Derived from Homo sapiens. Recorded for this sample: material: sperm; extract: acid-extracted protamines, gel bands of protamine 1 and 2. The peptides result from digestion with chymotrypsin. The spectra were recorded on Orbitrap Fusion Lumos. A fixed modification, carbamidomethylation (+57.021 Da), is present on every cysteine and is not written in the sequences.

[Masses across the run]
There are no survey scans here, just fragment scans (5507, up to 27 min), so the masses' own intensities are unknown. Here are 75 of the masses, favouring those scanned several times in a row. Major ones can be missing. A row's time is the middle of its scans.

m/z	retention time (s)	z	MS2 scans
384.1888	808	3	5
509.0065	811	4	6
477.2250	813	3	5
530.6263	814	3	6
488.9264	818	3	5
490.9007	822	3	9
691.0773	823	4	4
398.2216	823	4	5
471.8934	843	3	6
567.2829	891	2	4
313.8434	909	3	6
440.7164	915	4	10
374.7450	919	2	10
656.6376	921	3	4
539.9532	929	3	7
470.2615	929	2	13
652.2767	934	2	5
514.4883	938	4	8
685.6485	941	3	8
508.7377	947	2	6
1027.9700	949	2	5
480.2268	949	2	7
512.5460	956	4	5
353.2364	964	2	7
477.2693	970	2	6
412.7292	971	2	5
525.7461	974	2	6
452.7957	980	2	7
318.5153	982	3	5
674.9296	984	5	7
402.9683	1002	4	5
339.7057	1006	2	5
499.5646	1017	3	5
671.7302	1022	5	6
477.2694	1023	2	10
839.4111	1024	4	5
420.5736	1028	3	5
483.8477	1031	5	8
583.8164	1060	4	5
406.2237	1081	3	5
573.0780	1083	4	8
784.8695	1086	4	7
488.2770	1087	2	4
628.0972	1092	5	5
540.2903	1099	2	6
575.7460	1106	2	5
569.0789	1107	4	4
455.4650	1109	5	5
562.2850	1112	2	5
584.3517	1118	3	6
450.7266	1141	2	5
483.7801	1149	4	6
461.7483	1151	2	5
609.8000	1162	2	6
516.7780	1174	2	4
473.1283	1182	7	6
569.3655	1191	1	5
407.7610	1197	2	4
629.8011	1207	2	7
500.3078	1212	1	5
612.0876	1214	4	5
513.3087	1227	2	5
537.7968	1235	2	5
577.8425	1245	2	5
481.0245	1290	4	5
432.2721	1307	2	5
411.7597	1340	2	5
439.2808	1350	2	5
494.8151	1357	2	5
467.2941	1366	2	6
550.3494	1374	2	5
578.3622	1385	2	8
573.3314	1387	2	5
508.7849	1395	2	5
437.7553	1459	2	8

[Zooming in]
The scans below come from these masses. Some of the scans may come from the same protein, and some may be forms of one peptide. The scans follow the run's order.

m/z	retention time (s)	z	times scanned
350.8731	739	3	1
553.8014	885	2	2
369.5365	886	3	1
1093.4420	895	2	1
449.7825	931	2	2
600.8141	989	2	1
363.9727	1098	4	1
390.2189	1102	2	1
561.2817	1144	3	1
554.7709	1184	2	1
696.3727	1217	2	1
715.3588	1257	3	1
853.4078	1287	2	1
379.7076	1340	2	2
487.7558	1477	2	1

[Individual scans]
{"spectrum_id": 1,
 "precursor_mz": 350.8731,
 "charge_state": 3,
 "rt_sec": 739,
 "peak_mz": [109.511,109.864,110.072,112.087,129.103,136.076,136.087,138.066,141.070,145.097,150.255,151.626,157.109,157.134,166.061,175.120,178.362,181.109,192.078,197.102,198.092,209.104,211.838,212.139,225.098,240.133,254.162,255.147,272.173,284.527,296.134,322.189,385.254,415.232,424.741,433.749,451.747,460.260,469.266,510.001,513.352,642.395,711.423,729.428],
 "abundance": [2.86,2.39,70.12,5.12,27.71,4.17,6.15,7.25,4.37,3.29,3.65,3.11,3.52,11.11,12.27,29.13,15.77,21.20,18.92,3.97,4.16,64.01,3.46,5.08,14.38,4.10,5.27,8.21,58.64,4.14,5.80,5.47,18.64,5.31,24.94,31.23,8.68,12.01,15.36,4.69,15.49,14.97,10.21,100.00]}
Proposed peptides: {"IAHSEKLPR": 0.99}
Source protein: Sperm acrosome-associated protein 9 (SPACA9, Q96E40)
Peaks accounted for: 110.072 [imm(H)]; 112.087 [imm(R-NH3)]; 157.109 [y_1-H2O]; 157.134 [a_2]; 175.120 [y_1]; 181.109 [int AH-CO]; 197.102 [int HS-CO]; 209.104 [int AH]; 225.098 [int HS]; 254.162 [y_2-H2O]; 255.147 [y_2-NH3]; 272.173 [y_2]; 296.134 [int AHS]; 322.189 [b_3]; 385.254 [y_3]; 424.741 [y_7-H2O++]; 433.749 [y_7++]; 460.260 [y_8-H2O++]; 469.266 [y_8++]; 513.352 [y_4]; 642.395 [y_5]; 711.423 [y_6-H2O]; 729.428 [y_6]

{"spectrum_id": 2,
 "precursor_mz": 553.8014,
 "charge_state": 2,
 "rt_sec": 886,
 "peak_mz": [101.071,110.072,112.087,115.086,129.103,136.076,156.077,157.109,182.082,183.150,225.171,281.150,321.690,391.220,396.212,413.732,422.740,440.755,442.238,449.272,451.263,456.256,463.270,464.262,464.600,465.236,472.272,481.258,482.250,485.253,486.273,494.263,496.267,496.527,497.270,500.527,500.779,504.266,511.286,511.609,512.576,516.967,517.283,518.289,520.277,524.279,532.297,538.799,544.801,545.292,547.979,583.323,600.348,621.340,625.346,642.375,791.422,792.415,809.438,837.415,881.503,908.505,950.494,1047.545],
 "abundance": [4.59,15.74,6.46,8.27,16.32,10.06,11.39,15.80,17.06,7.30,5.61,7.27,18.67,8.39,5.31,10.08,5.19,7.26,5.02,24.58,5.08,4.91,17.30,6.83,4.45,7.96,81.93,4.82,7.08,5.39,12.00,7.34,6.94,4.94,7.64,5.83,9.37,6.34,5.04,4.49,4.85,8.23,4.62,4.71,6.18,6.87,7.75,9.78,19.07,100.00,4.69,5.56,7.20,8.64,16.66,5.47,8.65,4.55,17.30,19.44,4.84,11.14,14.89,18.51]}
Proposed peptides: {"RISERPSVY": 0.99}
Source protein: Cylicin-2 (CYLC2, Q14093)
Peaks accounted for: 112.087 [imm(R-NH3)]; 136.076 [imm(Y)]; 182.082 [y_1]; 281.150 [y_2]; 321.690 [b_5++]; 413.732 [b_7++]; 463.270 [b_8++]; 465.236 [y_4]; 486.273 [b_4]; 544.801 [prec-H2O++]; 545.292 [prec-NH3++]; 621.340 [y_5]; 625.346 [b_5-NH3]; 642.375 [b_5]; 809.438 [b_7-NH3]; 837.415 [y_7]; 908.505 [b_8-NH3]; 950.494 [y_8]

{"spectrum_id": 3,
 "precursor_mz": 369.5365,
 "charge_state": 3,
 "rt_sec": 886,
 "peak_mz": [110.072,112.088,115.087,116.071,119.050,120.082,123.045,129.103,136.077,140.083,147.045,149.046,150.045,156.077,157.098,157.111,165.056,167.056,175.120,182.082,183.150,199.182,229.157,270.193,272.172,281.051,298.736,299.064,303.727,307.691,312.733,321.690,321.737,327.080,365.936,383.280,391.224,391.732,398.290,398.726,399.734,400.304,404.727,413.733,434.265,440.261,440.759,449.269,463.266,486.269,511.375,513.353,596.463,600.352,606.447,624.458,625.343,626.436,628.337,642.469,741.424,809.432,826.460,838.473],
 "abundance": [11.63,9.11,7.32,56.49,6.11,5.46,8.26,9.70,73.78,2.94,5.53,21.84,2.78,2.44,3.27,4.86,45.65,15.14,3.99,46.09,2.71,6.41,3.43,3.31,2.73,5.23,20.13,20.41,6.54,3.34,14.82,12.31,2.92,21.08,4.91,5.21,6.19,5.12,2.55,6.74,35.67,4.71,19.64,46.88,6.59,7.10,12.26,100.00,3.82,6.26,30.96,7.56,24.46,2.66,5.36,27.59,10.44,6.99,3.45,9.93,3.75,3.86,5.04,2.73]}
Same neutral mass as scan 2, in a different charge state and at about the same time. The peaks in common include scan 2's b_4, b_5++, b_7++, b_8++ and y_1.
Proposed peptides: {"RISERPSVY": 0.99}
Source protein: Cylicin-2 (CYLC2, Q14093)
Peaks accounted for: 112.088 [imm(R-NH3)]; 136.077 [imm(Y)]; 182.082 [y_1]; 270.193 [b_2]; 321.690 [b_5++]; 404.727 [b_7-H2O++]; 413.733 [b_7++]; 440.261 [int RPSV]; 463.266 [b_8++]; 486.269 [b_4]; 625.343 [b_5-NH3]; 809.432 [b_7-NH3]; 826.460 [b_7]

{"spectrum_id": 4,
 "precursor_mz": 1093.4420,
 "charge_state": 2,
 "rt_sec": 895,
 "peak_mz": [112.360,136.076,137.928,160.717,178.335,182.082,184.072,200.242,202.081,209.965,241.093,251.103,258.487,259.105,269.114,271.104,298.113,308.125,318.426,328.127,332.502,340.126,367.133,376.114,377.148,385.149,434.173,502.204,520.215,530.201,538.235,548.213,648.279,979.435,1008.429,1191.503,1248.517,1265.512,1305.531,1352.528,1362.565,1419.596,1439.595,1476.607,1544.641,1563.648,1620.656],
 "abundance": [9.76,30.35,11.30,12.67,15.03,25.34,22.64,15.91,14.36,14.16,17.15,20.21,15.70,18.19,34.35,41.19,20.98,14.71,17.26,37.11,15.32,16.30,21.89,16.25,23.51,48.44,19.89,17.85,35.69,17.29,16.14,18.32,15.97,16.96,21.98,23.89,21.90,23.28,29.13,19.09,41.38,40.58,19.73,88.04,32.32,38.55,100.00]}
Proposed peptides: {"GSGGGSYGSGGGGGGGRGSYGSGGSSY": 0.99}
Source protein: Keratin, type II cytoskeletal 1 (KRT1, P04264) (or a close relative), a common contaminant
Peaks accounted for: 136.076 [imm(Y)]; 182.082 [y_1]; 184.072 [b_3-H2O]; 202.081 [b_3]; 241.093 [b_4-H2O]; 251.103 [y_2-H2O]; 259.105 [b_4]; 269.114 [y_2]; 298.113 [b_5-H2O]; 308.125 [int GSY]; 385.149 [b_6-H2O]; 548.213 [b_7-H2O]; 1191.503 [y_13]; 1248.517 [y_14]; 1265.512 [b_17]; 1305.531 [y_15]; 1362.565 [y_16]; 1419.596 [y_17]; 1476.607 [y_18]; 1563.648 [y_19]; 1620.656 [y_20]

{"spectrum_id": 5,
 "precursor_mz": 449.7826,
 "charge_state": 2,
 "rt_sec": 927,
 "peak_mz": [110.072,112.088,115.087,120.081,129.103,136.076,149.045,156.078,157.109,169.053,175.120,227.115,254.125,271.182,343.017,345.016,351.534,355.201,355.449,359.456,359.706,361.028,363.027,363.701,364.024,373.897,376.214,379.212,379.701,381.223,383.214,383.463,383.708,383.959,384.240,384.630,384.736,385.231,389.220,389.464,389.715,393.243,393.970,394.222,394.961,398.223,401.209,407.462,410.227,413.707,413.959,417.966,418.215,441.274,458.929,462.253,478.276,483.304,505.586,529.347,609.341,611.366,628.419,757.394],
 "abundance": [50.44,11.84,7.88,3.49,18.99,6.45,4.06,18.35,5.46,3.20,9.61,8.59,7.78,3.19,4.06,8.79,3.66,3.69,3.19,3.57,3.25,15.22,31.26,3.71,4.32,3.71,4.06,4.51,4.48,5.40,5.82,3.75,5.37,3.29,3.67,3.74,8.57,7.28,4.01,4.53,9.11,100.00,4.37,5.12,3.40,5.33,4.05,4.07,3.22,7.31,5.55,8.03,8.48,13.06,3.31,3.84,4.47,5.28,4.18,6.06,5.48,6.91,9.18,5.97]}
Proposed peptides: {"NRVIQRL": 0.85, "another sequence or form": 0.15}
Source protein: Keratin, type II cytoskeletal 1 (KRT1, P04264) (or a close relative), a common contaminant
Peaks accounted for: 112.088 [imm(R-NH3)]; 254.125 [b_2-NH3]; 271.182 [y_2-NH3]; 384.240 [b_6++]; 441.274 [prec-NH3++]; 483.304 [b_4]; 529.347 [y_4]; 611.366 [b_5]; 628.419 [y_5]

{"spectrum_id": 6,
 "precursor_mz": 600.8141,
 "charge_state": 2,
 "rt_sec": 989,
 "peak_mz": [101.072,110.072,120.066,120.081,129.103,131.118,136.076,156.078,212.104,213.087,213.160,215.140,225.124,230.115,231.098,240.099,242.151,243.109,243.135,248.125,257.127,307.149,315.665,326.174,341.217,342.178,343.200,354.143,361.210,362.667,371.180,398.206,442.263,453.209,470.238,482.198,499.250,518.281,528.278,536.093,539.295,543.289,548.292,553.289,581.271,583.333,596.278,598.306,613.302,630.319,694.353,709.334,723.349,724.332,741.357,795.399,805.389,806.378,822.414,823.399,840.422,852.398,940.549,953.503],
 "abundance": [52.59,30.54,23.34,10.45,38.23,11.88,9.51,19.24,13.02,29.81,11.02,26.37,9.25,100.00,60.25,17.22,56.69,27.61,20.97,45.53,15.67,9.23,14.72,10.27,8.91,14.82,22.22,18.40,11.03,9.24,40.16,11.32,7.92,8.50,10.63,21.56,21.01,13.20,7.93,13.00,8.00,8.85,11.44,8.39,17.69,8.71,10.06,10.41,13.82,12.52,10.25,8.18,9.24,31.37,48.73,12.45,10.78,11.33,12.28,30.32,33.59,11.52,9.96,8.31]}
Proposed peptides: {"LEQQNQVLQT": 0.99}
Source protein: Keratin, type II cytoskeletal 1 (KRT1, P04264) (or a close relative), a common contaminant
Peaks accounted for: 101.072 [imm(Q)]; 120.066 [y_1]; 213.160 [int VL]; 215.140 [a_2]; 225.124 [b_2-H2O]; 230.115 [y_2-H2O]; 231.098 [y_2-NH3]; 242.151 [int LQ]; 243.109 [int QN]; 243.135 [b_2]; 248.125 [y_2]; 257.127 [int QQ]; 341.217 [int QVL]; 342.178 [int NQV]; 343.200 [a_3]; 361.210 [y_3]; 442.263 [y_4-H2O]; 470.238 [int QNQV]; 499.250 [b_4]; 596.278 [b_5-NH3]; 613.302 [b_5]; 723.349 [b_6-H2O]; 724.332 [b_6-NH3]; 741.357 [b_6]; 822.414 [b_7-H2O]; 823.399 [b_7-NH3]; 840.422 [b_7]; 953.503 [b_8]

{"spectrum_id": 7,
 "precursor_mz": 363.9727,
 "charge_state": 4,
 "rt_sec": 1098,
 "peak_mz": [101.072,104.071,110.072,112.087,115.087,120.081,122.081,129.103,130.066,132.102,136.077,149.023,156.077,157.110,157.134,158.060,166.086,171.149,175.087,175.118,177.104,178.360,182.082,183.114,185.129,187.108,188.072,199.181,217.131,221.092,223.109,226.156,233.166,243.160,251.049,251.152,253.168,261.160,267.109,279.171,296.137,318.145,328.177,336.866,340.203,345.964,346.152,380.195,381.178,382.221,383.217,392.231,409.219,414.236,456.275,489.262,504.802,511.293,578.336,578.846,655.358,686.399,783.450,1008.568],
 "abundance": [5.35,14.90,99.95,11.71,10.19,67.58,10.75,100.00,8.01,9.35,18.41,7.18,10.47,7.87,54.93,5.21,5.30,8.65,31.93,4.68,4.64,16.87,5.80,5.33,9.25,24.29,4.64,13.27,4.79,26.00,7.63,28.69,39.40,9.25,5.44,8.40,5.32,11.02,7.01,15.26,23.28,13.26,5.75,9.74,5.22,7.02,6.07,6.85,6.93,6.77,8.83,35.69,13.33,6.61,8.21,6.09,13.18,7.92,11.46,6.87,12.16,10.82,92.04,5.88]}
Proposed peptides: {"ALLFPKPQRPGTK": 0.99}
Source protein: Cylicin-2 (CYLC2, Q14093)
Peaks accounted for: 101.072 [imm(Q)]; 112.087 [imm(R-NH3)]; 120.081 [imm(F)]; 129.103 [y_1-H2O]; 157.134 [a_2]; 185.129 [b_2]; 336.866 [y_9+++]; 382.221 [int PQR]; 383.217 [y_7-H2O++]; 392.231 [y_7++]; 456.275 [y_8++]; 504.802 [y_9++]; 578.336 [y_10++]; 686.399 [y_6]; 783.450 [y_7]

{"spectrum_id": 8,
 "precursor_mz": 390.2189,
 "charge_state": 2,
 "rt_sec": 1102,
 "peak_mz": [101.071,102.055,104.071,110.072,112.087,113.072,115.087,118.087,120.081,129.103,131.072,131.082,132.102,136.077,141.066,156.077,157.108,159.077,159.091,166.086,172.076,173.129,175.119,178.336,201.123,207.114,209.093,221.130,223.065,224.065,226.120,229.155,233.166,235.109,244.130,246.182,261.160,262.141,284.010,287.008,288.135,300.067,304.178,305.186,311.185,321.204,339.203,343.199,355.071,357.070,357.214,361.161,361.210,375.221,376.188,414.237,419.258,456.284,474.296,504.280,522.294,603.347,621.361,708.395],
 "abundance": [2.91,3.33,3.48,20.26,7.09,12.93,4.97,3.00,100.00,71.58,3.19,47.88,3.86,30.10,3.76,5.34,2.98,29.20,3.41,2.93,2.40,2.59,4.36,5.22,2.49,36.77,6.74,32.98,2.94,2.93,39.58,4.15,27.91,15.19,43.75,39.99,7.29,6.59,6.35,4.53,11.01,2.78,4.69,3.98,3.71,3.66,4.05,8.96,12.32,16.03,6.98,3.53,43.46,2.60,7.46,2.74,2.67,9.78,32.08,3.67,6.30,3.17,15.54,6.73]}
Proposed peptides: {"ASFIDKV": 0.99}
Source protein: Keratin, type II cytoskeletal 1 (KRT1, P04264) (or a close relative), a common contaminant
Peaks accounted for: 118.087 [y_1]; 120.081 [imm(F)]; 131.082 [a_2]; 141.066 [b_2-H2O]; 159.077 [b_2]; 207.114 [int SF-CO]; 229.155 [y_2-NH3]; 233.166 [int FI-CO]; 235.109 [int SF]; 244.130 [int DK]; 246.182 [y_2]; 261.160 [int FI]; 288.135 [b_3-H2O]; 311.185 [y_5++]; 343.199 [y_3-H2O]; 357.214 [int IDK]; 361.210 [y_3]; 376.188 [int FID]; 456.284 [y_4-H2O]; 474.296 [y_4]; 504.280 [int FIDK]; 603.347 [y_5-H2O]; 621.361 [y_5]; 708.395 [y_6]

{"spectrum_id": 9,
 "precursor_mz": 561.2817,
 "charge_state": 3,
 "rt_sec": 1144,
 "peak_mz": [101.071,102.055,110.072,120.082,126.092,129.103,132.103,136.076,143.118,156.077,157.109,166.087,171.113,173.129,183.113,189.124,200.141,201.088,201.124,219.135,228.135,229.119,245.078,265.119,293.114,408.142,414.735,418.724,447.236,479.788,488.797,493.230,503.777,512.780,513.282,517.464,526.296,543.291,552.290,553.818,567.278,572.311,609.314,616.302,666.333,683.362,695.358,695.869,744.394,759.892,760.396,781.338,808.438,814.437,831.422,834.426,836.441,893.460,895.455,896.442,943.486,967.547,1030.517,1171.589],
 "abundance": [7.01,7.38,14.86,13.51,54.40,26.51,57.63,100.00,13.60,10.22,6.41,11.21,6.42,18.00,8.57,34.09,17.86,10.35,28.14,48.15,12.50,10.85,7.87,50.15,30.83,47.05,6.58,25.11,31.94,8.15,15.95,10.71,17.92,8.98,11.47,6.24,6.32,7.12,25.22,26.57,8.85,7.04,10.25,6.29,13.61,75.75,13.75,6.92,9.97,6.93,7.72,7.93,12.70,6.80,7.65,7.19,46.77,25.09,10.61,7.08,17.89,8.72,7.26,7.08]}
Proposed peptides: {"YEDIAQKSKAEAESL": 0.90}
Source protein: Keratin, type II cytoskeletal 1 (KRT1, P04264) (or a close relative), a common contaminant
Peaks accounted for: 101.071 [imm(Q)]; 102.055 [imm(E)]; 132.103 [y_1]; 136.076 [imm(Y)]; 201.124 [y_2-H2O]; 219.135 [y_2]; 265.119 [a_2]; 293.114 [b_2]; 408.142 [b_3]; 572.311 [y_11-H2O++]; 759.892 [y_14++]; 760.396 [y_14++ isotope]; 834.426 [y_8]

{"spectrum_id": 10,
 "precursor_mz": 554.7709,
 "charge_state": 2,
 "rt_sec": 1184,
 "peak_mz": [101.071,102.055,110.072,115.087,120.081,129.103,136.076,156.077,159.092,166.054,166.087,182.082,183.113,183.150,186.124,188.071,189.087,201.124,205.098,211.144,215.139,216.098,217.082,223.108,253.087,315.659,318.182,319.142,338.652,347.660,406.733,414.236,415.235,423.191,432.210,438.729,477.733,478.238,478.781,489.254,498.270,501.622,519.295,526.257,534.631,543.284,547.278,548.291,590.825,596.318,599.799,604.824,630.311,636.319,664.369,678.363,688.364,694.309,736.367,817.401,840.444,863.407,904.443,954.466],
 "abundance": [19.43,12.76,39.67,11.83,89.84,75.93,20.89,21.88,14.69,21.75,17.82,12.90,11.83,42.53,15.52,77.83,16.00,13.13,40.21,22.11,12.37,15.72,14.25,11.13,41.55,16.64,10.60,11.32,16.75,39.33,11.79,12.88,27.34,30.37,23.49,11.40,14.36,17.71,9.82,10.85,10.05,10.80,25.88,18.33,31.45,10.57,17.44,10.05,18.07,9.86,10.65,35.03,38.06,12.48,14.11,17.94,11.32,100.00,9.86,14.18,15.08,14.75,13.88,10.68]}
Proposed peptides: {"SEKTTM[Oxidation]PLW": 0.99}
Source protein: Alpha-S1-casein (CSN1S1, P02662, Bos taurus), a common contaminant
Peaks accounted for: 102.055 [imm(E)]; 159.092 [imm(W)]; 189.087 [a_2]; 205.098 [y_1]; 217.082 [b_2]; 318.182 [y_2]; 338.652 [b_6-H2O++]; 347.660 [b_6++]; 415.235 [y_3]; 498.270 [y_4-CH4SO]; 547.278 [b_5]; 630.311 [b_6-CH4SO]; 694.309 [b_6]; 840.444 [b_8-CH4SO]; 904.443 [b_8]

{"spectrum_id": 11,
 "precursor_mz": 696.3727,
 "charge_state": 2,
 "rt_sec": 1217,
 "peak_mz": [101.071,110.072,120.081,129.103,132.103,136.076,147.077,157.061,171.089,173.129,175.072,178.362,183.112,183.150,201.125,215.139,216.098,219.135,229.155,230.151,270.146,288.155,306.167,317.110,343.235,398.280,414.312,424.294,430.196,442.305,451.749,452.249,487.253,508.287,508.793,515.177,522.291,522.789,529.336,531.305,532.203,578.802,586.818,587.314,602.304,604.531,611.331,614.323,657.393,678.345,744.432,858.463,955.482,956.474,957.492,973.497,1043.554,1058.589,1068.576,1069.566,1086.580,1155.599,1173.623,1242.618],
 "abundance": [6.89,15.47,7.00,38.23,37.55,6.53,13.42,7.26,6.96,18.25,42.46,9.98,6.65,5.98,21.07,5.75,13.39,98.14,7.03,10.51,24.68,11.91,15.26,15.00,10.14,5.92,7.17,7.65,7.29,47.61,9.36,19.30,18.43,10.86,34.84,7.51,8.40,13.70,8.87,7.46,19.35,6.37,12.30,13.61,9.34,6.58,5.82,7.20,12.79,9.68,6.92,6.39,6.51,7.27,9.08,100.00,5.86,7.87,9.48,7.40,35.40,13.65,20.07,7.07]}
Proposed peptides: {"KTLVSQSNDLSSL": 0.99}
Source protein: Sperm acrosome-associated protein 9 (SPACA9, Q96E40)
Peaks accounted for: 101.071 [imm(Q)]; 132.103 [y_1]; 147.077 [int SS-CO]; 157.061 [int SS-H2O]; 175.072 [int SS]; 201.125 [y_2-H2O]; 215.139 [int TL]; 216.098 [int SQ]; 219.135 [y_2]; 230.151 [b_2]; 288.155 [y_3-H2O]; 306.167 [y_3]; 317.110 [int SND]; 343.235 [b_3]; 414.312 [a_4]; 424.294 [b_4-H2O]; 430.196 [int SNDL]; 442.305 [b_4]; 487.253 [b_9++]; 529.336 [b_5]; 578.802 [b_11-NH3++]; 587.314 [b_11++]; 657.393 [b_6]; 744.432 [b_7]; 858.463 [b_8]; 955.482 [b_9-H2O]; 956.474 [b_9-NH3]; 973.497 [b_9]; 1058.589 [a_10]; 1068.576 [b_10-H2O]; 1069.566 [b_10-NH3]; 1086.580 [b_10]; 1155.599 [b_11-H2O]; 1173.623 [b_11]

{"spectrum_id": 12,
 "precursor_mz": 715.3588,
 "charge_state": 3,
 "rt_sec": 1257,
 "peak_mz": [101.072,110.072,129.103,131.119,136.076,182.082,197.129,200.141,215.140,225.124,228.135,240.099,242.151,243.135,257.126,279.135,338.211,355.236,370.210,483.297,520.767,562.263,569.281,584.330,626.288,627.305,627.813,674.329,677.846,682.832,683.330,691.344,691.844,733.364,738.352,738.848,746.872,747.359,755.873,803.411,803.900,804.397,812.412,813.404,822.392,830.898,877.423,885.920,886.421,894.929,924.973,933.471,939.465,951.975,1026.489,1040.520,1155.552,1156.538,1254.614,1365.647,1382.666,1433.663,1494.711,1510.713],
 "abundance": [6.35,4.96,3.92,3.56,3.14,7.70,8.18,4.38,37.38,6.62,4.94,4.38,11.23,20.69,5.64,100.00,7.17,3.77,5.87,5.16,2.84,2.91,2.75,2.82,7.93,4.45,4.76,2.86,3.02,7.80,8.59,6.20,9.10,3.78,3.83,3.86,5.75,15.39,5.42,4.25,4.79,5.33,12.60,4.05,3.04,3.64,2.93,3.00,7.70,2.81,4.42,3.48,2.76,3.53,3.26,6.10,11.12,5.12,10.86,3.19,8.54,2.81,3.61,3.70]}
Proposed peptides: {"ELLQQVDTSTRTHNLEPY": 0.90}
Source protein: Keratin, type II cytoskeletal 1 (KRT1, P04264) (or a close relative), a common contaminant
Peaks accounted for: 101.072 [imm(Q)]; 110.072 [imm(H)]; 136.076 [imm(Y)]; 182.082 [y_1]; 200.141 [int QV-CO]; 215.140 [a_2]; 225.124 [b_2-H2O]; 228.135 [int QV]; 242.151 [int LQ]; 243.135 [b_2]; 257.126 [int QQ]; 279.135 [y_2]; 338.211 [b_3-H2O]; 355.236 [int LLQ]; 370.210 [int LQQ]; 483.297 [int LLQQ]; 627.813 [b_11-NH3++]; 677.846 [b_12-H2O++]; 746.872 [b_13-NH3++]; 803.411 [b_14-H2O++]; 803.900 [b_14-NH3++]; 804.397 [b_14-NH3++ isotope]; 812.412 [b_14++]; 822.392 [y_14-NH3++]; 830.898 [y_14++]; 885.920 [y_15-H2O++]; 886.421 [y_15-NH3++]; 894.929 [y_15++]; 924.973 [b_16-NH3++]; 933.471 [b_16++]; 1254.614 [b_11-NH3]; 1433.663 [y_12]

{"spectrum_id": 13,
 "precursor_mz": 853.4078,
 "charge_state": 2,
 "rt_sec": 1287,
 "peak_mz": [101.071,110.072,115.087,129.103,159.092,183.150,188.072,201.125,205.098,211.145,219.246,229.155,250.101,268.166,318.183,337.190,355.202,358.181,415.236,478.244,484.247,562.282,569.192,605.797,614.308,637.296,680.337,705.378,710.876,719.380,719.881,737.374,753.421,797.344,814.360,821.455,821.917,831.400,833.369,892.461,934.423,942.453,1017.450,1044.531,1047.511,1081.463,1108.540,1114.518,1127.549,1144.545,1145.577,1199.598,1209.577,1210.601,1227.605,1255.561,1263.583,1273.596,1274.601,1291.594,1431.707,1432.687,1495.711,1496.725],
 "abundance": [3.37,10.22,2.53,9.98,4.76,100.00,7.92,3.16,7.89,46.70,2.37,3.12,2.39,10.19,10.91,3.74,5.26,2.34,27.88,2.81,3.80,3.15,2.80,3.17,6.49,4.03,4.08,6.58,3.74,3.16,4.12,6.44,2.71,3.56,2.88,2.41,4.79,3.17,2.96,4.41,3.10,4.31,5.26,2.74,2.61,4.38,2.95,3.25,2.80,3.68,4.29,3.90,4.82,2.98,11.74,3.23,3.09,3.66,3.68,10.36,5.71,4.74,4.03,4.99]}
Relative to scan 10, the neutral mass is about 597.27 Da heavier. Recurring here: that scan's y_1, y_2 and y_3. Shifted by that mass: that scan's b_2 to 814.360 (b_8 here), b_5 to 1144.545 (b_11 here), b_6 to 1291.594 (b_12 here).
Proposed peptides: {"PIGSENSEKTTM[Oxidation]PLW": 0.99}
Source protein: Alpha-S1-casein (CSN1S1, P02662, Bos taurus), a common contaminant
Peaks accounted for: 159.092 [imm(W)]; 183.150 [a_2]; 205.098 [y_1]; 211.145 [b_2]; 268.166 [b_3]; 318.183 [y_2]; 337.190 [b_4-H2O]; 355.202 [b_4]; 358.181 [int M[Oxidation]PL]; 415.236 [y_3]; 484.247 [b_5]; 637.296 [b_12-H2O++]; 797.344 [b_8-NH3]; 814.360 [b_8]; 892.461 [y_7]; 942.453 [b_9]; 1108.540 [y_9]; 1144.545 [b_11]; 1291.594 [b_12]

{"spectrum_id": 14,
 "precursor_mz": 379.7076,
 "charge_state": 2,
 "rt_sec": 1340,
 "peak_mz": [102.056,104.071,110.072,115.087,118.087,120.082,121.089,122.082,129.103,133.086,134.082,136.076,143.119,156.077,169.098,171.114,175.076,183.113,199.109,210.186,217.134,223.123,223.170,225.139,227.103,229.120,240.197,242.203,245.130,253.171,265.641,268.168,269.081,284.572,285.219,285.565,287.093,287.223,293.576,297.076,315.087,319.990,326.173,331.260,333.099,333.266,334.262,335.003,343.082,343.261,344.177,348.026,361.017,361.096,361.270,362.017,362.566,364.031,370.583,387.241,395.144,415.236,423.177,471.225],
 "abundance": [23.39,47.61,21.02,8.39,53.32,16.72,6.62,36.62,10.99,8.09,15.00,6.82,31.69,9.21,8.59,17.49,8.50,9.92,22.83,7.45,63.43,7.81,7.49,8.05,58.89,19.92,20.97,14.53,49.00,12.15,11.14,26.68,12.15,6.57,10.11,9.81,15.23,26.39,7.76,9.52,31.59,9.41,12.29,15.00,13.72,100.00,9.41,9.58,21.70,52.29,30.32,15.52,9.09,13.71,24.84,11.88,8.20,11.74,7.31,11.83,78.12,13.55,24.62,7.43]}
Proposed peptides: {"VAPFPEV": 0.45, "another sequence or form": 0.55}
Source protein: Alpha-S1-casein (CSN1S1, P02662, Bos taurus), a common contaminant, if the peptide is right
Peaks accounted for: 102.056 [imm(E)]; 118.087 [y_1]; 120.082 [imm(F)]; 143.119 [a_2]; 171.114 [b_2]; 229.120 [y_2-H2O]; 268.168 [b_3]; 326.173 [y_3-H2O]; 387.241 [a_4]; 415.236 [b_4]

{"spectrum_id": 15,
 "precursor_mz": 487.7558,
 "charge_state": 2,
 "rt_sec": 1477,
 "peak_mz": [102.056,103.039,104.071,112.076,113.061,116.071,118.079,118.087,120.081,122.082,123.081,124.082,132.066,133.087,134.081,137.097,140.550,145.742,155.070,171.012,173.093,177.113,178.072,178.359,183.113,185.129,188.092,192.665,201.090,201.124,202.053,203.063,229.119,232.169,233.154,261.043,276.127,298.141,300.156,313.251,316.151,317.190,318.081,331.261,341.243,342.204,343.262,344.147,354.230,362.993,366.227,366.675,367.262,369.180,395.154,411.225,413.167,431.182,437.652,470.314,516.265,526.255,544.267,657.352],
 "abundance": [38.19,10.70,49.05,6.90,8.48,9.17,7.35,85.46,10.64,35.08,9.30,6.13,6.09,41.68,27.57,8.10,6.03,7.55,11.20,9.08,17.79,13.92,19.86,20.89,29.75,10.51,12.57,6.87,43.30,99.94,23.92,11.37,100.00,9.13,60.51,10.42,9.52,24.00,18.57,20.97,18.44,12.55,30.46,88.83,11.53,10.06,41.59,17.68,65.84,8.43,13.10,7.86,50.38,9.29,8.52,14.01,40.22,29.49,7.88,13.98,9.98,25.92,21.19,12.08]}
Proposed peptides: {"DLDSIIAEV": 0.95}
Source protein: Keratin, type II cytoskeletal 1 (KRT1, P04264) (or a close relative), a common contaminant
Peaks accounted for: 102.056 [imm(E)]; 118.087 [y_1]; 201.124 [a_2]; 229.119 [b_2]; 300.156 [y_3-H2O]; 316.151 [a_3]; 344.147 [b_3]; 413.167 [b_4-H2O]; 431.182 [b_4]; 526.255 [b_5-H2O]; 544.267 [b_5]; 657.352 [b_6]

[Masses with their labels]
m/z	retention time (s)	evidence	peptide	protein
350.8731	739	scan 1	IAHSEKLPR	SPACA9
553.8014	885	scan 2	RISERPSVY	CYLC2
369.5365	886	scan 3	RISERPSVY	CYLC2
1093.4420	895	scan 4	GSGGGSYGSGGGGGGGRGSYGSGGSSY	KRT1 (or a close relative), a contaminant
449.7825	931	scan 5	NRVIQRL	KRT1 (or a close relative), a contaminant
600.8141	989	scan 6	LEQQNQVLQT	KRT1 (or a close relative), a contaminant
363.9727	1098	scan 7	ALLFPKPQRPGTK	CYLC2
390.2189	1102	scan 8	ASFIDKV	KRT1 (or a close relative), a contaminant
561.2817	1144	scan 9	YEDIAQKSKAEAESL	KRT1 (or a close relative), a contaminant
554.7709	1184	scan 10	SEKTTM[Oxidation]PLW	CSN1S1 of Bos taurus, a contaminant
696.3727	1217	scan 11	KTLVSQSNDLSSL	SPACA9
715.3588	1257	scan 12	ELLQQVDTSTRTHNLEPY	KRT1 (or a close relative), a contaminant
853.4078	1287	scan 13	PIGSENSEKTTM[Oxidation]PLW	CSN1S1 of Bos taurus, a contaminant
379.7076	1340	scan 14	VAPFPEV (only a guess)	CSN1S1 of Bos taurus, a contaminant, if the peptide is right
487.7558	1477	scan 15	DLDSIIAEV	KRT1 (or a close relative), a contaminant

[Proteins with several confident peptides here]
- Scans 1 and 11: 2 peptides of Sperm acrosome-associated protein 9 (SPACA9, Q96E40). These scans cover residues 101-113 and 152-160 of its 222 residues.
- Scans 2, 3 and 7: 2 peptides of Cylicin-2 (CYLC2, Q14093). These scans cover residues 34-46 and 83-91 of its 348 residues.
- Scans 4, 5, 6, 8, 9, 12 and 15: 7 peptides of Keratin, type II cytoskeletal 1 (KRT1, P04264), a common contaminant. These scans cover residues 192-198, 201-210, 213-230, 346-354, 358-372, 402-408 and 533-559 of its 644 residues. 4 of the peptides could also come from a close relative.
- Scans 10 and 13: 2 peptides of Alpha-S1-casein (CSN1S1, P02662, Bos taurus), a common contaminant. These scans cover residues 200-214 of its 214 residues. Scan 14 may belong here too.